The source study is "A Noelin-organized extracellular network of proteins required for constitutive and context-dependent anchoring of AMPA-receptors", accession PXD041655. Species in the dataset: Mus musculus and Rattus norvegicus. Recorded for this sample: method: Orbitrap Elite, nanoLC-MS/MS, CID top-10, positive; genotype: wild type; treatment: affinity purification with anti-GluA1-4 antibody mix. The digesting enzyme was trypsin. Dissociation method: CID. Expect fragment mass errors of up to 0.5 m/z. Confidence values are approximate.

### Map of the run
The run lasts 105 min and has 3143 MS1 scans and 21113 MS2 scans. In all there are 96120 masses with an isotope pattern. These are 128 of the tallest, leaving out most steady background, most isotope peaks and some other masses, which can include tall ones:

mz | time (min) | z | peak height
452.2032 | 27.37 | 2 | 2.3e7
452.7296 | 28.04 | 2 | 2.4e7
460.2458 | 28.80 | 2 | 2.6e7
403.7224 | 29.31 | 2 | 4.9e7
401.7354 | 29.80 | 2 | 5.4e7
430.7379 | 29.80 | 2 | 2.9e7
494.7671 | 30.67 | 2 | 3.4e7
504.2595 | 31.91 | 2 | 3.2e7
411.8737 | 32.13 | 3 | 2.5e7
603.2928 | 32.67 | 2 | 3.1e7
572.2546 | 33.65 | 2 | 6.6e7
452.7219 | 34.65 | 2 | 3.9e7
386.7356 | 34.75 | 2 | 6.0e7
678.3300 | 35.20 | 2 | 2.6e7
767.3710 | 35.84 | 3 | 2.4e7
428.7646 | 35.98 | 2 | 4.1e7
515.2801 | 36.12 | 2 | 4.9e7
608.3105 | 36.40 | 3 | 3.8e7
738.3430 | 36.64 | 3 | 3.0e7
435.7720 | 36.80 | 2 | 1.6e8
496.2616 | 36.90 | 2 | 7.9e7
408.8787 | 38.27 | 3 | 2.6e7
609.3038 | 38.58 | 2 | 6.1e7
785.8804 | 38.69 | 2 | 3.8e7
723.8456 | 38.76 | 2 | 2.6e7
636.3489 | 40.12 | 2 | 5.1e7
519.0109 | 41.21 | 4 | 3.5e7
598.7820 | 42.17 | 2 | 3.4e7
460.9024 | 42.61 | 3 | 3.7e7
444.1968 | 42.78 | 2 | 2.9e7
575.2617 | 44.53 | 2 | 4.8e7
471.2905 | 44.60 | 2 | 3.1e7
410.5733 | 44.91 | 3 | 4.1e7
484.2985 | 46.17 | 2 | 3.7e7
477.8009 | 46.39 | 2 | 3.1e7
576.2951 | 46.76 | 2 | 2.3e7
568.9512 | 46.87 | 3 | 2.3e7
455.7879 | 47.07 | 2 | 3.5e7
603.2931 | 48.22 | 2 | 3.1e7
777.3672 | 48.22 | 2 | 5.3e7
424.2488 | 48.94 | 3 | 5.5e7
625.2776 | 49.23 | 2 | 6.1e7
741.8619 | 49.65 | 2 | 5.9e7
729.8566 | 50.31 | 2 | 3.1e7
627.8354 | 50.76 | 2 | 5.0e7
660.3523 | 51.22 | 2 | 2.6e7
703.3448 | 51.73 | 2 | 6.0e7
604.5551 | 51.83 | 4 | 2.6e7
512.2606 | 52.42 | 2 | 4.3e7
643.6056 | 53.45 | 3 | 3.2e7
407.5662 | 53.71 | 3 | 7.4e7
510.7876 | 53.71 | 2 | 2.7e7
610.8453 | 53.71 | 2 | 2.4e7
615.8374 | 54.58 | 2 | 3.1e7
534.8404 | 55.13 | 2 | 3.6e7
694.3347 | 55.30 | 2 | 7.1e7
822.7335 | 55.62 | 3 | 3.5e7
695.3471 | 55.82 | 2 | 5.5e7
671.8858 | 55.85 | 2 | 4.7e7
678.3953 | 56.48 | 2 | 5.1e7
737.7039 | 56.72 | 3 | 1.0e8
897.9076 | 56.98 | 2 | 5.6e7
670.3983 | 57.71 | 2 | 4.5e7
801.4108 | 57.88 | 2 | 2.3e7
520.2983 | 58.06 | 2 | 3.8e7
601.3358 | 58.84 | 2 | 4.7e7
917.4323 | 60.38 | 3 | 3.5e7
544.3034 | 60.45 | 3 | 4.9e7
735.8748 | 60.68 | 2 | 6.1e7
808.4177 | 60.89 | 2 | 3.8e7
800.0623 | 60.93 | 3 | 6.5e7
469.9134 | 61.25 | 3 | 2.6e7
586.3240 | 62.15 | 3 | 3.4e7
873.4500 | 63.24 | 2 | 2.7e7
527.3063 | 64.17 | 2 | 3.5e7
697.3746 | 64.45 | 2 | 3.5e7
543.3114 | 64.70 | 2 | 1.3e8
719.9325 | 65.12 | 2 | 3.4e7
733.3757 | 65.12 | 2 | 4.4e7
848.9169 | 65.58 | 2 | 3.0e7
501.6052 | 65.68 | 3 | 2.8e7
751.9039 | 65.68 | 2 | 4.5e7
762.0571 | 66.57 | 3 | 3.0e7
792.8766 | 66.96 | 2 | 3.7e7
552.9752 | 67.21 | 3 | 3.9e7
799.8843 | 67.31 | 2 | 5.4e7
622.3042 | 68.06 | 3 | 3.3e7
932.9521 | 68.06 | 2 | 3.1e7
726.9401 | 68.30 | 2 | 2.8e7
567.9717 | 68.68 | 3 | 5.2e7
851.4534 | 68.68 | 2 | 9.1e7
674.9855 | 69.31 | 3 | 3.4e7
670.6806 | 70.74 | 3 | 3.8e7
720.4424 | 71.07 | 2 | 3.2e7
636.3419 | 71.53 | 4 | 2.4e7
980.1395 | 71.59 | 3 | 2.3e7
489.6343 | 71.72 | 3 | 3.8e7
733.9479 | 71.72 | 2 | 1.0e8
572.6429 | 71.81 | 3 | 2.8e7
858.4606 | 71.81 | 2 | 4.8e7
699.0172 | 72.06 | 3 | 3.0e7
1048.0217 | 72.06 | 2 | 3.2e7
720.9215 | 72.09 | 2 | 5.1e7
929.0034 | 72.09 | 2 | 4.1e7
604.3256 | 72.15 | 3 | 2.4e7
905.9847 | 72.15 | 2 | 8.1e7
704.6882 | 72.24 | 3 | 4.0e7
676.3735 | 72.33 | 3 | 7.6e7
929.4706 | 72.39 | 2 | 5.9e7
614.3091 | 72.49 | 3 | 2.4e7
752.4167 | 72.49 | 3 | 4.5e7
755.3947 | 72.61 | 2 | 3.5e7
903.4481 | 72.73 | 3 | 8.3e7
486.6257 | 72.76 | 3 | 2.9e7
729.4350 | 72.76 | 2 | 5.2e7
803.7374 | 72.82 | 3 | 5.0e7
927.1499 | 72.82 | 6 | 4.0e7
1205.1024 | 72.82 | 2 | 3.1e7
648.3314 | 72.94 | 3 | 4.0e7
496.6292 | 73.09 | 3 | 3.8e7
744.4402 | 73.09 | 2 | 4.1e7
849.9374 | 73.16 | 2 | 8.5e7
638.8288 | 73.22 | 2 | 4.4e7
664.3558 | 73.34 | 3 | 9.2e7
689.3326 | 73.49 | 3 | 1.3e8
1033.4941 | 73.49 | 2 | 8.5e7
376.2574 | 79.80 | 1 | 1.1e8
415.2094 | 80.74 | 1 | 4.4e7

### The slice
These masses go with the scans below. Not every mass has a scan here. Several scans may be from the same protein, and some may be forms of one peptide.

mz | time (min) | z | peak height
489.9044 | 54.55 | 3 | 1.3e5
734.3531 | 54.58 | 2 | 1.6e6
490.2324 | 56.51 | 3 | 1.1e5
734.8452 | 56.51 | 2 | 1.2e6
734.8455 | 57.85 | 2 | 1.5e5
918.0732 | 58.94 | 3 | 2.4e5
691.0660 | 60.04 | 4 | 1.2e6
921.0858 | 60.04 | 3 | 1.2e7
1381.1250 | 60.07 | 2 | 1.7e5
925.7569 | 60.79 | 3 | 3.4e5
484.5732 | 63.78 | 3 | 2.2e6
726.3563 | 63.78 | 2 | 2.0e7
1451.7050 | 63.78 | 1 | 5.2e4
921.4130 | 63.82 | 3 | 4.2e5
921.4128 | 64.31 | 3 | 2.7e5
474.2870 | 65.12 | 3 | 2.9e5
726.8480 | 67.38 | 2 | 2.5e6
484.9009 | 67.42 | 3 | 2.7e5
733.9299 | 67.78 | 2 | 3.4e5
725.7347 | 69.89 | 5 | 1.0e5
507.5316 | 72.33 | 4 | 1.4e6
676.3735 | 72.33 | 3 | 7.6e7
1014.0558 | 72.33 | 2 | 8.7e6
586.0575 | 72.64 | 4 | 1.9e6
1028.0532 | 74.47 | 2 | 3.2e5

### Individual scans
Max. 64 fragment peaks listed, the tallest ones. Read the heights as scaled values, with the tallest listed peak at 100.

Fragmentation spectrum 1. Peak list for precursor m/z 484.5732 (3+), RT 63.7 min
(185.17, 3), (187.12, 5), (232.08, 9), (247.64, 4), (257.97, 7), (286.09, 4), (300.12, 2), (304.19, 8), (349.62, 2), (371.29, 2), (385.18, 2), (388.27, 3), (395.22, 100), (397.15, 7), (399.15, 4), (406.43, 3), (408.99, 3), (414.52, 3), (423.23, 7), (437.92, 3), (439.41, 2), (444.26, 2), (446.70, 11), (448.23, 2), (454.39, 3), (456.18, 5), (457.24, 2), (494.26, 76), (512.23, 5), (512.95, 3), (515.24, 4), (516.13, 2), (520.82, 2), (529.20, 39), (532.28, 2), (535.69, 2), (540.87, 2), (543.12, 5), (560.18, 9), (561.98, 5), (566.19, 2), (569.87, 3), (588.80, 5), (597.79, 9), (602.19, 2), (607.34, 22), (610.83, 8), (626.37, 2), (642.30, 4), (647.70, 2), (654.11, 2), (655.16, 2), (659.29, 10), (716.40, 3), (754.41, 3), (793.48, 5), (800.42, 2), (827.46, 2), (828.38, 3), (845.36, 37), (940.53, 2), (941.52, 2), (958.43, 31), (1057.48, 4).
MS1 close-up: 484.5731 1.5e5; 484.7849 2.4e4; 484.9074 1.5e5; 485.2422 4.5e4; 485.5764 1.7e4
Assigned peaks: 232.08 y2, 247.64 y4(2+), 304.19 y5(2+), 395.22 y3, 397.15 y7(2+), 423.23 b8(2+), 446.70 y8(2+), 494.26 y4, 512.23 y9(2+), 529.20 b10(2+), 560.18 b5, 597.79 y11(2+), 607.34 y5, 610.83 b11(2+), 642.30 b6-17, 659.29 b6, 716.40 b7, 793.48 y7, 845.36 b8, 958.43 b9, 1057.48 b10
Sequence: AWNGMVGELVYGR
Estimated probability: 99%

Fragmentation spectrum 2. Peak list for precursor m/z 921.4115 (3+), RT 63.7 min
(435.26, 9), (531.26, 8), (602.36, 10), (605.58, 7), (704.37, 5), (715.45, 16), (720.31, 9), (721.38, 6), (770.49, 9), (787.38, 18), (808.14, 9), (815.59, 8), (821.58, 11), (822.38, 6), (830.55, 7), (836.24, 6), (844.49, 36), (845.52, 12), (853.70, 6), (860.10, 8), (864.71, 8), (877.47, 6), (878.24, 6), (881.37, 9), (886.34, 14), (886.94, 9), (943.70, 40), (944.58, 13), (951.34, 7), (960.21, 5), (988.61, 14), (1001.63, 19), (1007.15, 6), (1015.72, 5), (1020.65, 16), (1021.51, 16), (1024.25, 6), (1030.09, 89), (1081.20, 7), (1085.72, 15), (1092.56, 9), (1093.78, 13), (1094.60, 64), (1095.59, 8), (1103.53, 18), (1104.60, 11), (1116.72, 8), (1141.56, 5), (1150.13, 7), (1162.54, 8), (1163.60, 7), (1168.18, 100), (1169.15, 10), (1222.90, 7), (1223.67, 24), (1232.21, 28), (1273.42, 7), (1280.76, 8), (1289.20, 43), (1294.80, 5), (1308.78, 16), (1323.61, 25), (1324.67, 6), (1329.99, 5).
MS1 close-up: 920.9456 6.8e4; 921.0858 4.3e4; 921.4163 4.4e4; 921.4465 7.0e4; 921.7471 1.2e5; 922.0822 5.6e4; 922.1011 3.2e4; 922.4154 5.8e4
Assigned peaks: 531.26 y5, 602.36 y6, 704.37 b6, 715.45 y7, 720.31 b12(2+), 821.58 b14-18(2+), 830.55 b14(2+), 844.49 y8, 845.52 y8 13C, 886.34 y15(2+), 943.70 y9, 944.58 y9 13C, 1001.63 y17(2+), 1030.09 y18(2+), 1081.20 b18(2+), 1085.72 y19-18(2+) or y10-18, 1094.60 y19(2+), 1103.53 y10, 1104.60 y10 13C, 1116.72 b19(2+), 1168.18 y20(2+), 1232.21 y21(2+), 1289.20 y22(2+), 1308.78 b23(2+), 1323.61 y12
Sequence: NANQFEGN(deam)DRYEGYC(cam)VELAAEIAK
Estimated probability: 85%
Next best: something unlisted, probability 15%

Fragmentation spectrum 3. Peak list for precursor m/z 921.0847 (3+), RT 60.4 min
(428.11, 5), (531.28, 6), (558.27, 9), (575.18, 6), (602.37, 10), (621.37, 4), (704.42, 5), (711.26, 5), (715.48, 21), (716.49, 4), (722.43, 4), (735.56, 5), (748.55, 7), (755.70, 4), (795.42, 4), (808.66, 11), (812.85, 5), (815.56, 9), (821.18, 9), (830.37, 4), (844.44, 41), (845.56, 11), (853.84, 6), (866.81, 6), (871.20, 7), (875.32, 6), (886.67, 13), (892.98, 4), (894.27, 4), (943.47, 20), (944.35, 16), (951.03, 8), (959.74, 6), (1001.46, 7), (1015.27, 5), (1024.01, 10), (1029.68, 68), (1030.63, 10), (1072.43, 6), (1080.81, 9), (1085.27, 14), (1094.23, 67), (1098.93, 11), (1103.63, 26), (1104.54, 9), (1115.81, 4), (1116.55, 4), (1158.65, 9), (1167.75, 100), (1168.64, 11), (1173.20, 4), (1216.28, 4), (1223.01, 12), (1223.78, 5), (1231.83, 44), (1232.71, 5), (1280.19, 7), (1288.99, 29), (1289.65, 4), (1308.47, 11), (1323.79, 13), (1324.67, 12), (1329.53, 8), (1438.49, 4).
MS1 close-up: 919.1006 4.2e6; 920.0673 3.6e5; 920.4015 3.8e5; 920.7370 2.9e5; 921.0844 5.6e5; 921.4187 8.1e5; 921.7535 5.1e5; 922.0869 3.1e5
Relative to scan 2, the neutral mass is about 0.98 Da lighter. Recurring here: that scan's y10, y12, y15(2+), y18(2+), y19(2+), y20(2+), y21(2+) and y22(2+).
Assigned peaks: 428.11 b4, 531.28 y5, 558.27 b5-17, 575.18 b5, 602.37 y6, 704.42 b6, 715.48 y7, 716.49 y7 13C, 748.55 b13(2+), 808.66 y14(2+), 844.44 y8, 845.56 y8 13C, 875.32 b8, 886.67 y15(2+), 943.47 y9, 944.35 y9 13C, 1024.01 b17(2+), 1029.68 y18(2+), 1080.81 b18(2+), 1085.27 y19-18(2+), 1094.23 y19(2+), 1103.63 y10, 1104.54 y10 13C, 1158.65 y20-18(2+), 1167.75 y20(2+), 1216.28 b21(2+), 1231.83 y21(2+), 1288.99 y22(2+), 1308.47 b23(2+), 1323.79 y12, 1324.67 y12 13C, 1438.49 b12
Sequence: NANQFEGNDRYEGYC(cam)VELAAEIAK
Estimated probability: 99%

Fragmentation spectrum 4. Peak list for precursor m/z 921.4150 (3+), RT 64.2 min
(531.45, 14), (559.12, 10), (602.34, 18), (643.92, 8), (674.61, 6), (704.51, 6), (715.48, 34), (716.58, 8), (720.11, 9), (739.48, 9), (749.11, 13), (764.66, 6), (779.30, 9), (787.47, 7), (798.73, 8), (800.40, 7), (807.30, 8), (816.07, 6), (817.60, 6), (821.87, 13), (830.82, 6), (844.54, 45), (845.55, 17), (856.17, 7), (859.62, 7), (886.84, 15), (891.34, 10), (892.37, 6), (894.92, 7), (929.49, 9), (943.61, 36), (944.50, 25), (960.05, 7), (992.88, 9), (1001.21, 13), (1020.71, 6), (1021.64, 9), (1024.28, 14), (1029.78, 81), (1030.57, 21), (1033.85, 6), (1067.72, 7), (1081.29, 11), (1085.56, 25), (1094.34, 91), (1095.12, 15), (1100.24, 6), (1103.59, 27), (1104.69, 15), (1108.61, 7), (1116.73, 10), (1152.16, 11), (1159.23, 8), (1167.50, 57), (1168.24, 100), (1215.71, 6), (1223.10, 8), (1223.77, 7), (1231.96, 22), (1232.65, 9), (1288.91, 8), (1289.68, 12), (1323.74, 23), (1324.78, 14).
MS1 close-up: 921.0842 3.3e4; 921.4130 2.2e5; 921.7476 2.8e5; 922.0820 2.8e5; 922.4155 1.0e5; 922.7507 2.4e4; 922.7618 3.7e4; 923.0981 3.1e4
Assigned peaks: 531.45 y5, 602.34 y6, 715.48 y7, 716.58 y7 13C, 749.11 b13(2+), 779.30 y20(3+), 844.54 y8, 845.55 y8 13C, 943.61 y9, 944.50 y9 13C, 960.05 b16(2+), 1029.78 y18(2+), 1081.29 b18(2+), 1085.56 y19-18(2+) or y10-18, 1094.34 y19(2+), 1103.59 y10, 1104.69 y10 13C, 1116.73 b19(2+), 1152.16 b20(2+), 1159.23 y20-18(2+), 1168.24 y20(2+), 1323.74 y12
Sequence: NANQFEGN(deam)DRYEGYC(cam)VELAAEIAK
Estimated probability: 30%
Next best: NAN(deam)QFEGNDRYEGYC(cam)VELAAEIAK, probability 25%; NANQ(deam)FEGNDRYEGYC(cam)VELAAEIAK, probability 20%; N(deam)ANQFEGNDRYEGYC(cam)VELAAEIAK, probability 10%; something unlisted, probability 15%

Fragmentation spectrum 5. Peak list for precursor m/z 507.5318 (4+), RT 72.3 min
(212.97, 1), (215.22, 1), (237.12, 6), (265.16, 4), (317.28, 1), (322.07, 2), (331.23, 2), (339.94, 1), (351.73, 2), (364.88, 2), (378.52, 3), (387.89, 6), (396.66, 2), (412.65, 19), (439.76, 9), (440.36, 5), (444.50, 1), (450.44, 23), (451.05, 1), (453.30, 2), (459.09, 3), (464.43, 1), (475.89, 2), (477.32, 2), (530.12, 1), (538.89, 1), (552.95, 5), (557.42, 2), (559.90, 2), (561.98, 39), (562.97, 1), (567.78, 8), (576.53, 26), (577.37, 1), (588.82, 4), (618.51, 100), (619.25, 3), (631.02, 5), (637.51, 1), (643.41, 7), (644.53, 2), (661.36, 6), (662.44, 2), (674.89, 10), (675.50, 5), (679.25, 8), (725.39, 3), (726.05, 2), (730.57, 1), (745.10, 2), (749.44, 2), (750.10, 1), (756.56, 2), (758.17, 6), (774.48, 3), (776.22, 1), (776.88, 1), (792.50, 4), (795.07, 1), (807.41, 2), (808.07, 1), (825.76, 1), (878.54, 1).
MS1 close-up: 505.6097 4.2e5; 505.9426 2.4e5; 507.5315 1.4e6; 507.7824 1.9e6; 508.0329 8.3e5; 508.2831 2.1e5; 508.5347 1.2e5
Assigned peaks: 237.12 a2, 265.16 b2, 412.65 y10(3+), 439.76 y7(2+), 450.44 y11(3+), 453.30 b8(2+), 477.32 b4, 561.98 y9(2+), 618.51 y5 or y10(2+), 661.36 b6-18, 662.44 b6-18 13C, 674.89 y11(2+), 679.25 b6, 725.39 y12(2+), 774.48 b7-18, 792.50 b7
Sequence: TYIVTTILEDPYVMLKK
Estimated probability: 99%

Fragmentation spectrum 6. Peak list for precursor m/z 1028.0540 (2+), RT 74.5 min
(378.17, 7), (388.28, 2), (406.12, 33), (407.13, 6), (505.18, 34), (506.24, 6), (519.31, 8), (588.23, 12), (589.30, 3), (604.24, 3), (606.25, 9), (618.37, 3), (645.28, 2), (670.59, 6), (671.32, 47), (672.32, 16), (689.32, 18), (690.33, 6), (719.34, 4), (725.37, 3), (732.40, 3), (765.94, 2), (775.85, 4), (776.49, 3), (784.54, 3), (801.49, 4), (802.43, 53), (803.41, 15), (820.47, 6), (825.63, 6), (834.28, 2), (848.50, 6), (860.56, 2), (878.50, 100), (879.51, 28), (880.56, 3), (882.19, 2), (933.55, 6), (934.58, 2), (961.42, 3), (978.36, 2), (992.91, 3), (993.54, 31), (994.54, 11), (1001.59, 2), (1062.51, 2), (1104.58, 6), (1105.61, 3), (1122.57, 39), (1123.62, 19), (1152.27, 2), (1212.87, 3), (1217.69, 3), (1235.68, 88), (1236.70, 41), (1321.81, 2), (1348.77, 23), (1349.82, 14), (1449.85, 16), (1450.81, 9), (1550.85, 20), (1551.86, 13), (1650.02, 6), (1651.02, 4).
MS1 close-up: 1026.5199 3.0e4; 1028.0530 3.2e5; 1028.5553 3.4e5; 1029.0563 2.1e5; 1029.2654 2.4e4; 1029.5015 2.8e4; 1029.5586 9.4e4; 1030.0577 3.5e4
Against scan 5, this peptide measures about 28.00 Da heavier. Shared peaks include that scan's y12(2+). Shifted by that mass: that scan's b4 to 505.18, b7 to 820.47.
Assigned peaks: 378.17 a3, 388.28 y3, 406.12 b3, 407.13 b3 13C, 505.18 b4, 506.24 b4 13C, 519.31 y4, 588.23 b5-18, 606.25 b5, 618.37 y5, 689.32 b6-18, 725.37 y12(2+), 775.85 y13(2+), 802.43 b7-18, 803.41 b7-18 13C, 820.47 b7, 825.63 y14(2+), 860.56 y7-18, 878.50 y7, 879.51 y7 13C, 882.19 y15(2+), 933.55 b8, 934.58 b8 13C, 993.54 y8, 994.54 y8 13C, 1062.51 b9, 1104.58 y9-18, 1122.57 y9, 1123.62 y9 13C, 1217.69 y10-18, 1235.68 y10, 1236.70 y10 13C, 1348.77 y11, 1349.82 y11 13C, 1449.85 y12, 1450.81 y12 13C, 1550.85 y13, 1551.86 y13 13C, 1650.02 y14, 1651.02 y14 13C
Sequence: (fo)-TYIVTTILEDPYVMLKK
Estimated probability: 70%
Next best: T(fo)YIVTTILEDPYVMLKK, probability 15%

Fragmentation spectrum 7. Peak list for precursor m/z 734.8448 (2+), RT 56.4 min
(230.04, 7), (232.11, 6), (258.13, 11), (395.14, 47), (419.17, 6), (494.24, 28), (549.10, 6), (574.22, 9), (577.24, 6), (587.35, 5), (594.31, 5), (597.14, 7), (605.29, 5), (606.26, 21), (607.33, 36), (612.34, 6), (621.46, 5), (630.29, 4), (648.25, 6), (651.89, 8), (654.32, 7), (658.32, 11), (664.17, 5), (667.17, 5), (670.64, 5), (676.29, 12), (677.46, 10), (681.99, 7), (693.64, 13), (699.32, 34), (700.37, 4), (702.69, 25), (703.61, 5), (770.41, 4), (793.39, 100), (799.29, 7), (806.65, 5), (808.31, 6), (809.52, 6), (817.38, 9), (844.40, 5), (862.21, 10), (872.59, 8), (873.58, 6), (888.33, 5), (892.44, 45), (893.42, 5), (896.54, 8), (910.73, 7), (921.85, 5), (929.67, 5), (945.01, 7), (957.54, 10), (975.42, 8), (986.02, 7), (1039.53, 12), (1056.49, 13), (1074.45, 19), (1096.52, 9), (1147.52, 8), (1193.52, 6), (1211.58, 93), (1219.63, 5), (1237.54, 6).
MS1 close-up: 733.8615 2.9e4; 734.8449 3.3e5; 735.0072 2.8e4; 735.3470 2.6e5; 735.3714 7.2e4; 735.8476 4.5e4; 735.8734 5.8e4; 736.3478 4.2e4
Against scan 1, this peptide measures about 16.98 Da heavier. Recurring here: that scan's y2, y3, y4, y5 and y7. Moved by the same mass: that scan's b5 to 577.24, b6 to 676.29, b8 to 862.21, b9 to 975.42, b10 to 1074.45.
Assigned peaks: 230.04 a2, 232.11 y2, 258.13 b2, 395.14 y3, 494.24 y4, 549.10 a5, 577.24 b5, 606.26 y11(2+), 607.33 y5, 648.25 a6, 658.32 b6-18, 676.29 b6, 699.32 y12(2+), 793.39 y7, 844.40 b8-18, 862.21 b8, 892.44 y8, 893.42 y8 13C, 975.42 b9, 1039.53 y9, 1056.49 b10-18, 1074.45 b10, 1096.52 y10, 1193.52 y11-18, 1211.58 y11, 1219.63 b11-18, 1237.54 b11
Sequence: AWN(deam)GM(ox)VGELVYGR
Estimated probability: 98%

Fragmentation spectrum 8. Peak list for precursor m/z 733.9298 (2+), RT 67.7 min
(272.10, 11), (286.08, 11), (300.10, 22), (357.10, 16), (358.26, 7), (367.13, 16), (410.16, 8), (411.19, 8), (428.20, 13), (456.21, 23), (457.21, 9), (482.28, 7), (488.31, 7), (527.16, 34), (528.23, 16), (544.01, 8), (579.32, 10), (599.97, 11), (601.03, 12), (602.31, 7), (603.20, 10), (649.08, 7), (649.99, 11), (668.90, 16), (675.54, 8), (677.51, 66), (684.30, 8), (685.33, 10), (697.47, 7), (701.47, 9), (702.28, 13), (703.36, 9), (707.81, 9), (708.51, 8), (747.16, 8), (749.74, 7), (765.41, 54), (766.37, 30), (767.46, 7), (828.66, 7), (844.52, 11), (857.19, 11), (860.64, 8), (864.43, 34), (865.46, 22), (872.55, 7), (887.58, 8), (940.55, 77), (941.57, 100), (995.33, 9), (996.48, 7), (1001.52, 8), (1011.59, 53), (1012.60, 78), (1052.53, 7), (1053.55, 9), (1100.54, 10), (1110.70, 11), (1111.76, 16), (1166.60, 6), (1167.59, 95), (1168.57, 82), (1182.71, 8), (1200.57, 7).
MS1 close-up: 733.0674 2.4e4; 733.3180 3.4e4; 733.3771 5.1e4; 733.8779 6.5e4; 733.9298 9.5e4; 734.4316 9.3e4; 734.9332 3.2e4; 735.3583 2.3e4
Assigned peaks: no ion series assigned
Sequence: unknown

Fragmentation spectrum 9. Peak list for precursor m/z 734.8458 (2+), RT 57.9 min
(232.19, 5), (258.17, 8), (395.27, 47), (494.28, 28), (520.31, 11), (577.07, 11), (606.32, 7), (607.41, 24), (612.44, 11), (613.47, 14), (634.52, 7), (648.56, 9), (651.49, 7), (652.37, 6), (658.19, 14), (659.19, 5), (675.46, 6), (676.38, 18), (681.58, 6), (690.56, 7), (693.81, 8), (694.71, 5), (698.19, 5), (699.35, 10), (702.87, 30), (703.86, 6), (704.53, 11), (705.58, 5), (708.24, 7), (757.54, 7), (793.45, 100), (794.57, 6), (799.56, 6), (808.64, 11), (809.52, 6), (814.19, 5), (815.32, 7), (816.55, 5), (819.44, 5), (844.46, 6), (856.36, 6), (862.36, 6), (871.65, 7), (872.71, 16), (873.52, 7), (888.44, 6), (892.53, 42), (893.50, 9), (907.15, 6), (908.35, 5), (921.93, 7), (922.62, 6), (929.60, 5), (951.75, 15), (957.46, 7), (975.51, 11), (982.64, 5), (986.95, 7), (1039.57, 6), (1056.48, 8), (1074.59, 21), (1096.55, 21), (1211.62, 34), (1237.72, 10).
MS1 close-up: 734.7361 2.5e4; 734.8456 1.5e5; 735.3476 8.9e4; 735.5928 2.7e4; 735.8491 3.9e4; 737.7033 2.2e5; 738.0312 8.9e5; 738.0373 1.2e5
The same precursor as scan 7. The peaks in common include scan 7's y5, y7, y8, y9, y10, y11, y11(2+) and y12(2+).
Assigned peaks: 232.19 y2, 258.17 b2, 395.27 y3, 494.28 y4, 520.31 y9(2+), 606.32 y11(2+), 607.41 y5, 676.38 b6, 699.35 y12(2+), 793.45 y7, 794.57 y7 13C, 844.46 b8-18, 862.36 b8, 892.53 y8, 893.50 y8 13C, 957.46 b9-18, 975.51 b9, 1039.57 y9, 1056.48 b10-18, 1074.59 b10, 1096.55 y10, 1211.62 y11, 1237.72 b11
Sequence: AWN(deam)GM(ox)VGELVYGR
Estimated probability: 99%

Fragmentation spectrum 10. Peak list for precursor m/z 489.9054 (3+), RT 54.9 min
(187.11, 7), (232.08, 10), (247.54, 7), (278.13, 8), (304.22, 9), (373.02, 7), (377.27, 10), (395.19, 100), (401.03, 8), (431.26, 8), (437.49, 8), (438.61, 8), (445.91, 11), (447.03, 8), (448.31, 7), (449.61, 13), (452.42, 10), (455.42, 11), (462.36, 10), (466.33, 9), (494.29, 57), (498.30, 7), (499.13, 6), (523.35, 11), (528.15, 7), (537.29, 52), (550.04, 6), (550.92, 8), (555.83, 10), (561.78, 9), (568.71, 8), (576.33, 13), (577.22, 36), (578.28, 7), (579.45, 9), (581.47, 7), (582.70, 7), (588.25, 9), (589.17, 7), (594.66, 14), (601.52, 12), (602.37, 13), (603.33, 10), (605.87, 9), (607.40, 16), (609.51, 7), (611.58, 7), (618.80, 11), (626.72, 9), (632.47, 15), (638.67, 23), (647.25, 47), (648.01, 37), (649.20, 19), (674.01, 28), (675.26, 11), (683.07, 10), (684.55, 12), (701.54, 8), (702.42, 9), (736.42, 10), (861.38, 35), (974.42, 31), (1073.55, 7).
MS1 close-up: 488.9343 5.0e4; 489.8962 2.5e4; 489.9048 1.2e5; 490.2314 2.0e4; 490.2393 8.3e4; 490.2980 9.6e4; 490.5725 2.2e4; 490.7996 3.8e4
Compared with scan 7, the neutral mass is about 0.98 Da lighter. Recurring here: scan 7's y2, y3, y4, y5 and y11(2+).
Assigned peaks: 232.08 y2, 304.22 y5(2+), 377.27 y3-18, 395.19 y3, 431.26 b8(2+), 494.29 y4, 537.29 b10(2+), 576.33 b5, 605.87 y11(2+), 607.40 y5, 618.80 b11(2+), 647.25 b12(2+), 675.26 b6, 736.42 y6, 861.38 b8, 974.42 b9, 1073.55 b10
Sequence: AWNGM(ox)VGELVYGR
Estimated probability: 99%

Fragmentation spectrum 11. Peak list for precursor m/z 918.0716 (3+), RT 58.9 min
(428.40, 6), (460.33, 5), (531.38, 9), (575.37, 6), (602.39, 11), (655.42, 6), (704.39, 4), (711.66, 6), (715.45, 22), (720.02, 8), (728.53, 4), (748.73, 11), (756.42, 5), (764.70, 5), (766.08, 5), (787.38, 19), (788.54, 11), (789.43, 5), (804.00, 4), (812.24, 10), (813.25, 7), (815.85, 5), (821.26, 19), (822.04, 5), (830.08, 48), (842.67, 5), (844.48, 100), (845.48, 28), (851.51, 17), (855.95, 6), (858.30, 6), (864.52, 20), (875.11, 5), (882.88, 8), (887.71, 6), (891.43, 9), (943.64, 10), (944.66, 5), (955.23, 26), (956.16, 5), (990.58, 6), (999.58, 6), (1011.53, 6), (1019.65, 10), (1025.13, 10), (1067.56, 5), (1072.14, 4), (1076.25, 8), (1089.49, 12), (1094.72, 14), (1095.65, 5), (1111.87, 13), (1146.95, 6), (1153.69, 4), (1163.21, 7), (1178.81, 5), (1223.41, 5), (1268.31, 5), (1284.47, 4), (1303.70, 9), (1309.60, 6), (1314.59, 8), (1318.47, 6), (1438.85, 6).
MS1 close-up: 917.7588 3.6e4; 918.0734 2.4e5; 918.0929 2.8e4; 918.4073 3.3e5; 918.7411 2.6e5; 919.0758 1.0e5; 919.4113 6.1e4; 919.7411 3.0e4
Compared with scan 3, the neutral mass is about 9.04 Da lighter. Recurring here: scan 3's b5, b6, b13(2+), y5, y6, y7, y8 and y9. Shifted by that mass, divided by the ion's charge: scan 3's b17(2+) to 1019.65, b18(2+) to 1076.25, b23(2+) to 1303.70, y10 to 1094.72, y12 to 1314.59.
Assigned peaks: 460.33 y4, 531.38 y5, 575.37 b5, 602.39 y6, 655.42 b11(2+), 704.39 b6, 715.45 y7, 720.02 b12(2+), 748.73 b13(2+), 804.00 y14(2+), 830.08 b14(2+), 844.48 y8, 845.48 y8 13C, 943.64 y9, 944.66 y9 13C, 955.23 b16(2+), 990.58 b9, 1019.65 b17(2+), 1025.13 y18(2+), 1076.25 b18(2+), 1089.49 y19(2+), 1094.72 y10, 1095.65 y10 13C, 1111.87 b19(2+), 1146.95 b20(2+), 1163.21 y20(2+), 1268.31 b22(2+), 1303.70 b23(2+), 1309.60 b11, 1314.59 y12
Sequence: NANQFEGNDRYEGYC(triox)VELAAEIAK
Estimated probability: 90%

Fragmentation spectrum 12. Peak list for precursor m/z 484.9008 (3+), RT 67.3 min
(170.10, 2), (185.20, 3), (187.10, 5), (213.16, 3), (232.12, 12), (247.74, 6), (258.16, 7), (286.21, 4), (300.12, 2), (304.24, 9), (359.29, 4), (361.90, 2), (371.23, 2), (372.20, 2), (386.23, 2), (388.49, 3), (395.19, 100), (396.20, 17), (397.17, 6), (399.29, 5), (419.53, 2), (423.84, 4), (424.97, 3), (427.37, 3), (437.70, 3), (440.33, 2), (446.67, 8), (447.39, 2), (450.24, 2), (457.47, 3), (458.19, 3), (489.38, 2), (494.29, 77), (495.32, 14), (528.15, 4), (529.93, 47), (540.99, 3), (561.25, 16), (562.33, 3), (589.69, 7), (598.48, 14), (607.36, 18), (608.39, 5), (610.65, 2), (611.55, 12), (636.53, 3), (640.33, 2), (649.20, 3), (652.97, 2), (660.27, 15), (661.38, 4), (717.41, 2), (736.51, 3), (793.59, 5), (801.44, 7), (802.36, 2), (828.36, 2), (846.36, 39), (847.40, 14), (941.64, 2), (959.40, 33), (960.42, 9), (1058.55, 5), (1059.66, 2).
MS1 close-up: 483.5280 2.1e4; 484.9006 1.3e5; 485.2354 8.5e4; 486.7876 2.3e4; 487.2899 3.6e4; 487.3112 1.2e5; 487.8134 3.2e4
Against scan 1, this peptide measures about 0.98 Da heavier. The peaks in common include scan 1's y2, y3, y4, y4(2+), y5, y5(2+) and y8(2+).
Assigned peaks: 232.12 y2, 247.74 y4(2+), 258.16 b2, 304.24 y5(2+), 359.29 b7(2+), 395.19 y3, 396.20 y3 13C, 423.84 b8(2+), 446.67 y8(2+), 494.29 y4, 495.32 y4 13C, 529.93 b10(2+), 540.99 y10(2+), 561.25 b5, 562.33 b5 13C, 598.48 y11(2+), 607.36 y5, 608.39 y5 13C, 611.55 b11(2+), 660.27 b6, 661.38 b6 13C, 717.41 b7, 736.51 y6, 828.36 b8-18, 846.36 b8, 847.40 b8 13C, 959.40 b9, 960.42 b9 13C, 1058.55 b10, 1059.66 b10 13C
Sequence: AWN(deam)GMVGELVYGR
Estimated probability: 85%
Next best: something unlisted, probability 15%

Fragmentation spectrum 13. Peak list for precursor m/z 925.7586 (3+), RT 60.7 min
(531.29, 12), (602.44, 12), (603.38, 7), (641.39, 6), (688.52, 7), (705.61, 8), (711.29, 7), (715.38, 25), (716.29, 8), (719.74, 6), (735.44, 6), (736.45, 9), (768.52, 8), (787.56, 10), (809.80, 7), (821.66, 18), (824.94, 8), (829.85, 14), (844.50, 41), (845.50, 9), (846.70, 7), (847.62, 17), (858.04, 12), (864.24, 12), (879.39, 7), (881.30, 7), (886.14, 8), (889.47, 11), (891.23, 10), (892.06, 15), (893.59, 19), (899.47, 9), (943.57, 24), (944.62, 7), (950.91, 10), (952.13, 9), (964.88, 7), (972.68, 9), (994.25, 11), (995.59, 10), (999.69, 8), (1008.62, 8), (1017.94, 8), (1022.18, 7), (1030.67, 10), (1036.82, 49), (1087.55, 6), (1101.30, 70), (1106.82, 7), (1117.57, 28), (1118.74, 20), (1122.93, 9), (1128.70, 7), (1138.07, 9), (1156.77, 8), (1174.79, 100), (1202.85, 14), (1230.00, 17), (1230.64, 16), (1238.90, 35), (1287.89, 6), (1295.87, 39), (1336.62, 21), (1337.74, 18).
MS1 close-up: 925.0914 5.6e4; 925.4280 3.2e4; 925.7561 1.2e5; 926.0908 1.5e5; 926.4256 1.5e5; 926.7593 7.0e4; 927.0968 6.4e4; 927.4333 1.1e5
Compared with scan 3, the neutral mass is about 14.02 Da heavier. Shared peaks include scan 3's y5, y6, y7, y8 and y9. Moved by the same mass, divided by the ion's charge: that scan's b18(2+) to 1087.55, y10 to 1117.57, y15(2+) to 893.59, y18(2+) to 1036.82, y19(2+) to 1101.30.
Assigned peaks: 531.29 y5, 602.44 y6, 715.38 y7, 716.29 y7 13C, 719.74 b12(2+), 829.85 b14(2+), 844.50 y8, 845.50 y8 13C, 864.24 y22(3+), 893.59 y15(2+), 943.57 y9, 944.62 y9 13C, 950.91 y16(2+), 1036.82 y18(2+), 1087.55 b18(2+), 1101.30 y19(2+), 1117.57 y10, 1118.74 y10 13C, 1122.93 b19(2+), 1174.79 y20(2+), 1238.90 y21(2+), 1295.87 y22(2+)
Sequence: NANQFEGNDRYEGYC(pam)VELAAEIAK
Estimated probability: 75%
Next best: something unlisted, probability 25%

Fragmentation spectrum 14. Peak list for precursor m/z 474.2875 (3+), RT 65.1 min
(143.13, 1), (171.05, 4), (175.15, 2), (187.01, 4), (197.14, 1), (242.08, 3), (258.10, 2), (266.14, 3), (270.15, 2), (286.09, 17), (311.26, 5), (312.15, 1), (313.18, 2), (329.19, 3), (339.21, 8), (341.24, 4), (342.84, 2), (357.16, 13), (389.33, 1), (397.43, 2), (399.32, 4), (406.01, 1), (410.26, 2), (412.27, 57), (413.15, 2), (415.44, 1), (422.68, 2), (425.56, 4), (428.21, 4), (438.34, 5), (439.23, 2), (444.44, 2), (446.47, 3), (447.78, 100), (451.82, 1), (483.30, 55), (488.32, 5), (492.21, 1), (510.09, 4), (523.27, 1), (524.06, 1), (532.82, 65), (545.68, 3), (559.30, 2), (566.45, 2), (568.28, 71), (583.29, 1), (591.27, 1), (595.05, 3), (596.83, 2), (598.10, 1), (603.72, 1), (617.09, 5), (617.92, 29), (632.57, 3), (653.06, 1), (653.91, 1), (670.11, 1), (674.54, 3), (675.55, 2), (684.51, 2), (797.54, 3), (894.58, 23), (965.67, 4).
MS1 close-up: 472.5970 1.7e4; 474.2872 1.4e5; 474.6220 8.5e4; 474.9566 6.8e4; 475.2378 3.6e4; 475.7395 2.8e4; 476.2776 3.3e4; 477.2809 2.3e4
Assigned peaks: 187.01 b2, 258.10 a3, 286.09 b3, 329.19 a4, 339.21 b4-18, 342.84 y6(2+), 357.16 b4, 399.32 y7(2+), 428.21 a5, 447.78 y8(2+), 483.30 y9(2+), 488.32 y4, 532.82 y10(2+), 568.28 y11(2+), 617.92 y12(2+), 797.54 y7, 894.58 y8, 965.67 y9
Sequence: ADVAVAPLT(-h2o)ITLVR
Estimated probability: 65%
Next best: ADVAVAPLTIT(-h2o)LVR, probability 20%; something unlisted, probability 15%

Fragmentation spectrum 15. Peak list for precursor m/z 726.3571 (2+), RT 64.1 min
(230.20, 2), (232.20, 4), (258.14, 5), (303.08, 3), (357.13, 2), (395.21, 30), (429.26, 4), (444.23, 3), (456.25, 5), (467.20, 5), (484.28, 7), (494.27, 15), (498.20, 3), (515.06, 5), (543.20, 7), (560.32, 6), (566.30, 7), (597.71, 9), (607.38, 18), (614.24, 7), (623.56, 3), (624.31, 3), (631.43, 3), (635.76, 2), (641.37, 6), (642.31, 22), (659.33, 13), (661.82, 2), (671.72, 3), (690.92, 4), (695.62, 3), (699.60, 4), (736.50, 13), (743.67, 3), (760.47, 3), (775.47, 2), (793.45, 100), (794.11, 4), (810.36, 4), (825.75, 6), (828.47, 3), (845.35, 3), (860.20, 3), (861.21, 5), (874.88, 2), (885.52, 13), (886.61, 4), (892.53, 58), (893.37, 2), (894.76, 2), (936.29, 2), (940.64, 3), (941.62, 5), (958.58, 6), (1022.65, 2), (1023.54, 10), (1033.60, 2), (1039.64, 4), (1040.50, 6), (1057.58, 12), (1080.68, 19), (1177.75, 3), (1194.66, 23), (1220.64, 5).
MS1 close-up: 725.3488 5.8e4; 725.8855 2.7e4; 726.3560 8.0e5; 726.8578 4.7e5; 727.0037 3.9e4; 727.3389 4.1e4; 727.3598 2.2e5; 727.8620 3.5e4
The same neutral mass as scan 1, at another charge and at about the same time. Shared peaks include scan 1's b9, b10, y2, y3, y4, y5, y7 and y11(2+).
Assigned peaks: 230.20 a2, 232.20 y2, 258.14 b2, 395.21 y3, 429.26 b4, 494.27 y4, 543.20 b5-17, 560.32 b5, 597.71 y11(2+), 607.38 y5, 641.37 b6-18, 642.31 b6-17, 659.33 b6, 690.92 y12(2+), 736.50 y6, 775.47 y7-18, 793.45 y7, 828.47 b8-17, 845.35 b8, 892.53 y8, 893.37 y8 13C, 958.58 b9, 1023.54 y9, 1039.64 b10-18, 1040.50 b10-17, 1057.58 b10, 1080.68 y10, 1194.66 y11, 1220.64 b11
Sequence: AWNGMVGELVYGR
Estimated probability: 99%

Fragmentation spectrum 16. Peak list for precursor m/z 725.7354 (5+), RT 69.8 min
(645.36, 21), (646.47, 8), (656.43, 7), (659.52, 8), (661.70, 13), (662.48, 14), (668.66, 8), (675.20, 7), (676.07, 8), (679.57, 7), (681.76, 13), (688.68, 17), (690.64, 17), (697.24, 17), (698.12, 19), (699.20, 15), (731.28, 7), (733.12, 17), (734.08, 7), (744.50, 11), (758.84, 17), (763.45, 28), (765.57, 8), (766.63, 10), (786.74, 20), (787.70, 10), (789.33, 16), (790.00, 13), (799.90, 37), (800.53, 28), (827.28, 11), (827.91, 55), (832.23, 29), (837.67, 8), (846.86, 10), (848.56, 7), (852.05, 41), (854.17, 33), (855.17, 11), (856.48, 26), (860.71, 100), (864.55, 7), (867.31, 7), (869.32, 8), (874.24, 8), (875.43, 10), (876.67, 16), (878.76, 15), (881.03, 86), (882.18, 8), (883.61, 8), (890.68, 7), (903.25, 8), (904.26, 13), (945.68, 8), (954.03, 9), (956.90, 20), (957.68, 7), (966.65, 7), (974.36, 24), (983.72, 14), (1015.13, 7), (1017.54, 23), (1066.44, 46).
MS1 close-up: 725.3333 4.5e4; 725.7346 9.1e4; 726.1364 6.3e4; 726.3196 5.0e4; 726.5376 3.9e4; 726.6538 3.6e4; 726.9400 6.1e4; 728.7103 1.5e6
Assigned peaks: 645.36 y5, 646.47 y5 13C, 744.50 y6, 854.17 y15(2+), 875.43 b8, 983.72 y17(2+), 1066.44 y27(3+)
Sequence: NANQFEGNDRYEGYC(cam)VELAAEIAKHVGYSYR as its M+1 isotope
Estimated probability: 90%

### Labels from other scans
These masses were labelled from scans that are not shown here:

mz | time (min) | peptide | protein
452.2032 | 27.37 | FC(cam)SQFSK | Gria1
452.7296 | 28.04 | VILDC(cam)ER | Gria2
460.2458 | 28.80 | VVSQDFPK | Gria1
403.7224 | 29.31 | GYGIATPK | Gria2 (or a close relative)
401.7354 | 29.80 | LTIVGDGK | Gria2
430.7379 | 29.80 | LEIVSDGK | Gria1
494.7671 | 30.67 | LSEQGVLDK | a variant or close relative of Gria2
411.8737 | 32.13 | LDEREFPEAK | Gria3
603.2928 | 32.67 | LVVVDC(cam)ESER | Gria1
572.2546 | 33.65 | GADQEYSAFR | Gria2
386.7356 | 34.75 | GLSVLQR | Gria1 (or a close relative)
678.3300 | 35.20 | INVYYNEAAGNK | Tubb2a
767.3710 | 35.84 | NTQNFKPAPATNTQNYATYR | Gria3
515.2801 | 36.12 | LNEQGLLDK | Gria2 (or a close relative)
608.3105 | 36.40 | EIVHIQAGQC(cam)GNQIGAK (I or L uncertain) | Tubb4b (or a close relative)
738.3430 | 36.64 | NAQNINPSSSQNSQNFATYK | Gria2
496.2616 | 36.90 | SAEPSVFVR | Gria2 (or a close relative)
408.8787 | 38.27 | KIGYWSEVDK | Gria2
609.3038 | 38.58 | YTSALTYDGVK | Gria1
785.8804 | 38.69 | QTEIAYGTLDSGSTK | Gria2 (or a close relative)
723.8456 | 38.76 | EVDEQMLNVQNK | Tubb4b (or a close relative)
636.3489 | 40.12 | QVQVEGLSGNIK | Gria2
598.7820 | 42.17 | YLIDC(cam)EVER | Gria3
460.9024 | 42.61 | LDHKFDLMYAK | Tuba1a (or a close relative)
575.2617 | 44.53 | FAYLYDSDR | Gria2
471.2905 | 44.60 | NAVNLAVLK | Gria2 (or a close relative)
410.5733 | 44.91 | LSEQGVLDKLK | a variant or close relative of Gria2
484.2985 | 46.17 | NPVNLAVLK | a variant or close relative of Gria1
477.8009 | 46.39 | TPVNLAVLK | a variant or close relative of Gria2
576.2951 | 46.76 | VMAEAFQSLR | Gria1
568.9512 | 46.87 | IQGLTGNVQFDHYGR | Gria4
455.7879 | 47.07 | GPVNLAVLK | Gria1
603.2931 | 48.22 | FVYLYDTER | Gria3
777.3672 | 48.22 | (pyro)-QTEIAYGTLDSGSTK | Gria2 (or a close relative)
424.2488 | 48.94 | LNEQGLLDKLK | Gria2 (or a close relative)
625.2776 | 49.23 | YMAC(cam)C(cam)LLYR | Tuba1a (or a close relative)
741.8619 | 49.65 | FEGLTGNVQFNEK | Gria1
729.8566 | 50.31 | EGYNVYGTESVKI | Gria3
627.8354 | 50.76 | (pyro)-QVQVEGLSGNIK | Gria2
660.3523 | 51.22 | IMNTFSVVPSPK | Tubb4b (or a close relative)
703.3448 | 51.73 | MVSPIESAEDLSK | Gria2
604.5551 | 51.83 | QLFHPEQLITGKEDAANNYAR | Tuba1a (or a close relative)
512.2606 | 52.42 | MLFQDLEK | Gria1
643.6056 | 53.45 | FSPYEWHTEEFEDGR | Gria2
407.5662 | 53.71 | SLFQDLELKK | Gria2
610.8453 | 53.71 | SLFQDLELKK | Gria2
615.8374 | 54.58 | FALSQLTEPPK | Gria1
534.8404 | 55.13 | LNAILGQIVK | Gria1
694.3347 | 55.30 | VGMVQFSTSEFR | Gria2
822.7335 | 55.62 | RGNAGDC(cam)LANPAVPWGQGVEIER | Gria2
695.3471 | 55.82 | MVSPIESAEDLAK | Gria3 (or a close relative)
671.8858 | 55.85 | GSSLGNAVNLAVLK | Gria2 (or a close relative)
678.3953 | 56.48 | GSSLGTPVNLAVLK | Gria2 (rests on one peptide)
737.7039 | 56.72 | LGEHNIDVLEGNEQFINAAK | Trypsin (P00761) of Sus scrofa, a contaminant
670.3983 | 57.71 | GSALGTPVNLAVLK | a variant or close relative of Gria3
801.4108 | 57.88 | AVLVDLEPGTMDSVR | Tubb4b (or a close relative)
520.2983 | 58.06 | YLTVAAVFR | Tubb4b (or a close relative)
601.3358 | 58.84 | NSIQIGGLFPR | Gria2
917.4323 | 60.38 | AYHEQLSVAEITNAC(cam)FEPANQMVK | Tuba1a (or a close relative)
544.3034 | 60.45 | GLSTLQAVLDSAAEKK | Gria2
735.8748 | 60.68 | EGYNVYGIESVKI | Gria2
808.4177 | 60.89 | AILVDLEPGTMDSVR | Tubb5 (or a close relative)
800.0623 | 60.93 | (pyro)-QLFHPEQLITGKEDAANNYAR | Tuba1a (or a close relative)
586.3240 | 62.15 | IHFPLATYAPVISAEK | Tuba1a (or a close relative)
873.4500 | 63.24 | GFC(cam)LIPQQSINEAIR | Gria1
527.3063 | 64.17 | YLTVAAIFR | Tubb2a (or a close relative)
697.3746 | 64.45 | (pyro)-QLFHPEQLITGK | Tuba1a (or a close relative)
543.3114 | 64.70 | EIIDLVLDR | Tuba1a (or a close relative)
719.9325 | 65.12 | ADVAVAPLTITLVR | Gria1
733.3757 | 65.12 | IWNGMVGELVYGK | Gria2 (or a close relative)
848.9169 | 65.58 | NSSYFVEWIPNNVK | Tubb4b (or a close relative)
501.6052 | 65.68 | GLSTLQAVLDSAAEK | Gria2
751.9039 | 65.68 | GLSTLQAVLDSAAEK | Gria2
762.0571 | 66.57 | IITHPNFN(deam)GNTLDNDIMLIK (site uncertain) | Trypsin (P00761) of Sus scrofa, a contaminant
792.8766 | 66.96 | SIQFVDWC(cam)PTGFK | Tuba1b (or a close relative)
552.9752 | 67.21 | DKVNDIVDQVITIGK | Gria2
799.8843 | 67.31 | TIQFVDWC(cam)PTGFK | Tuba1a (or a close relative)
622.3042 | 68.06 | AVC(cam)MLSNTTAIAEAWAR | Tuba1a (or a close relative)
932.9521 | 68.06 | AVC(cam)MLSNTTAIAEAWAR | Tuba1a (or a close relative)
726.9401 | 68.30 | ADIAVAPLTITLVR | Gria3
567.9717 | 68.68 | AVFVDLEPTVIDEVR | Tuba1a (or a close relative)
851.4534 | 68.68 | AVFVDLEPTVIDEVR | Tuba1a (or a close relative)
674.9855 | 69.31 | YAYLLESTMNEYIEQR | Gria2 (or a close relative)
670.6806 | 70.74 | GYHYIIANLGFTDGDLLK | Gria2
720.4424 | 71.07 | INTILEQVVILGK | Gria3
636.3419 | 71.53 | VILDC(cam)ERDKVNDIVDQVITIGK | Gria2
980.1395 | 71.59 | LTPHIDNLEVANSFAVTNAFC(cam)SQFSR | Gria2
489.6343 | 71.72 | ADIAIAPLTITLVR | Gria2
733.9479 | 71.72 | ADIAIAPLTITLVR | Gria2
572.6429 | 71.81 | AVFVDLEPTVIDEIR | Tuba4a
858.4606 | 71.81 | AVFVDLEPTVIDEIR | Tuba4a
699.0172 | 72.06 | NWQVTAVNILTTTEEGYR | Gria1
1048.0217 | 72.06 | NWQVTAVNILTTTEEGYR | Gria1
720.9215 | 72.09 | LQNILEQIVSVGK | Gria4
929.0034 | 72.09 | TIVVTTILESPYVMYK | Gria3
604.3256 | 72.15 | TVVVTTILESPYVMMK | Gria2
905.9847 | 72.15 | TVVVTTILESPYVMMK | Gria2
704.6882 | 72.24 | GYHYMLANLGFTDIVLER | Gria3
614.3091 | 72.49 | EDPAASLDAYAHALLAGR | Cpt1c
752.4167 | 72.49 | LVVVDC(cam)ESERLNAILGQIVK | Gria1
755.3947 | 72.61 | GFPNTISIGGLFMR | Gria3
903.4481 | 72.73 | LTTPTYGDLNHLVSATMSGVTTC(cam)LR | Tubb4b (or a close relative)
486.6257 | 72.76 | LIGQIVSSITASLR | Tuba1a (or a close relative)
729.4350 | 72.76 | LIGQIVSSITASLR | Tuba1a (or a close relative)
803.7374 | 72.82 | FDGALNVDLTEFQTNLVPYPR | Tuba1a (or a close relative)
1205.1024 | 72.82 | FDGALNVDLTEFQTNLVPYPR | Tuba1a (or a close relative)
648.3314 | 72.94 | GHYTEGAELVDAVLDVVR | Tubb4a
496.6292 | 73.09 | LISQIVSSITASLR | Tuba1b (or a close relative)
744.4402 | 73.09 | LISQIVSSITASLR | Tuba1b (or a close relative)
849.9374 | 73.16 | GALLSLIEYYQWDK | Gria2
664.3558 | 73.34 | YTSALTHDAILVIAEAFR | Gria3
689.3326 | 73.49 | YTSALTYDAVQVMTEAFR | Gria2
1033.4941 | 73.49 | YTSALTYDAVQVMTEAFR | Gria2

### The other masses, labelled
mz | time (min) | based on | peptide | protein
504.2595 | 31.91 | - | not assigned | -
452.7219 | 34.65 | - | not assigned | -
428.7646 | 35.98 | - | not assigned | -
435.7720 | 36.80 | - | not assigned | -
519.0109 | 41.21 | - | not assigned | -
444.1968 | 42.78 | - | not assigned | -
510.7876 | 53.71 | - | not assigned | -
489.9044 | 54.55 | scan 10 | AWNGM(ox)VGELVYGR | Gria1
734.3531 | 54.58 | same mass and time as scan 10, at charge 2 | AWNGM(ox)VGELVYGR | Gria1
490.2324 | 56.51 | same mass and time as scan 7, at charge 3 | AWN(deam)GM(ox)VGELVYGR | Gria1
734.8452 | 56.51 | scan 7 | AWN(deam)GM(ox)VGELVYGR | Gria1
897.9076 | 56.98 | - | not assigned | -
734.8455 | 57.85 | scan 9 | AWN(deam)GM(ox)VGELVYGR | Gria1
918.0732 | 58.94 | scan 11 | NANQFEGNDRYEGYC(triox)VELAAEIAK | Gria1
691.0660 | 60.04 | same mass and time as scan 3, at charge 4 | NANQFEGNDRYEGYC(cam)VELAAEIAK | Gria1
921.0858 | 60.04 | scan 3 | NANQFEGNDRYEGYC(cam)VELAAEIAK | Gria1
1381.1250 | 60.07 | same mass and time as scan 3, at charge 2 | NANQFEGNDRYEGYC(cam)VELAAEIAK | Gria1
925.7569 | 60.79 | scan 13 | NANQFEGNDRYEGYC(pam)VELAAEIAK (uncertain) | Gria1, if the peptide is right
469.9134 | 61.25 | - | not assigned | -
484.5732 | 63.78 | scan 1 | AWNGMVGELVYGR | Gria1
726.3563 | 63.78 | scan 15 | AWNGMVGELVYGR | Gria1
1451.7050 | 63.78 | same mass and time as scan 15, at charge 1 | AWNGMVGELVYGR | Gria1
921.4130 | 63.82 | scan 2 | NANQFEGN(deam)DRYEGYC(cam)VELAAEIAK | Gria1
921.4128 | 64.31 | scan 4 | NANQFEGN(deam)DRYEGYC(cam)VELAAEIAK (site uncertain) | Gria1
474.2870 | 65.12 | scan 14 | ADVAVAPLT(-h2o)ITLVR (site uncertain) | Gria1
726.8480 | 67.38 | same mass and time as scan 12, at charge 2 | AWN(deam)GMVGELVYGR | Gria1
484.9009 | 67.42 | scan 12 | AWN(deam)GMVGELVYGR | Gria1
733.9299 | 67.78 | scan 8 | not assigned | -
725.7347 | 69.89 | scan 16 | NANQFEGNDRYEGYC(cam)VELAAEIAKHVGYSYR as its M+1 isotope | Gria1
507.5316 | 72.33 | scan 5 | TYIVTTILEDPYVMLKK | Gria1
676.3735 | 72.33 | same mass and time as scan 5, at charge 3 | TYIVTTILEDPYVMLKK | Gria1
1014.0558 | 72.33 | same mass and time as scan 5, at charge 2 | TYIVTTILEDPYVMLKK | Gria1
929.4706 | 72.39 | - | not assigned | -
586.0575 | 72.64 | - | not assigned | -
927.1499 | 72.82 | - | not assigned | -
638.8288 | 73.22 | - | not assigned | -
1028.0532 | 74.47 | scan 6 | (fo)-TYIVTTILEDPYVMLKK (site uncertain) | Gria1
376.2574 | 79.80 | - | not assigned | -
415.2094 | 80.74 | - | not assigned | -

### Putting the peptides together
- Scans 1, 2, 3, 4, 5, 6, 7, 9, 10, 11, 12, 14, 15 and 16: 5 peptides of Glutamate receptor 1 (Gria1, P23818). These scans cover residues 408-455 and 473-499 of its 907 residues. Scan 13 may belong here too.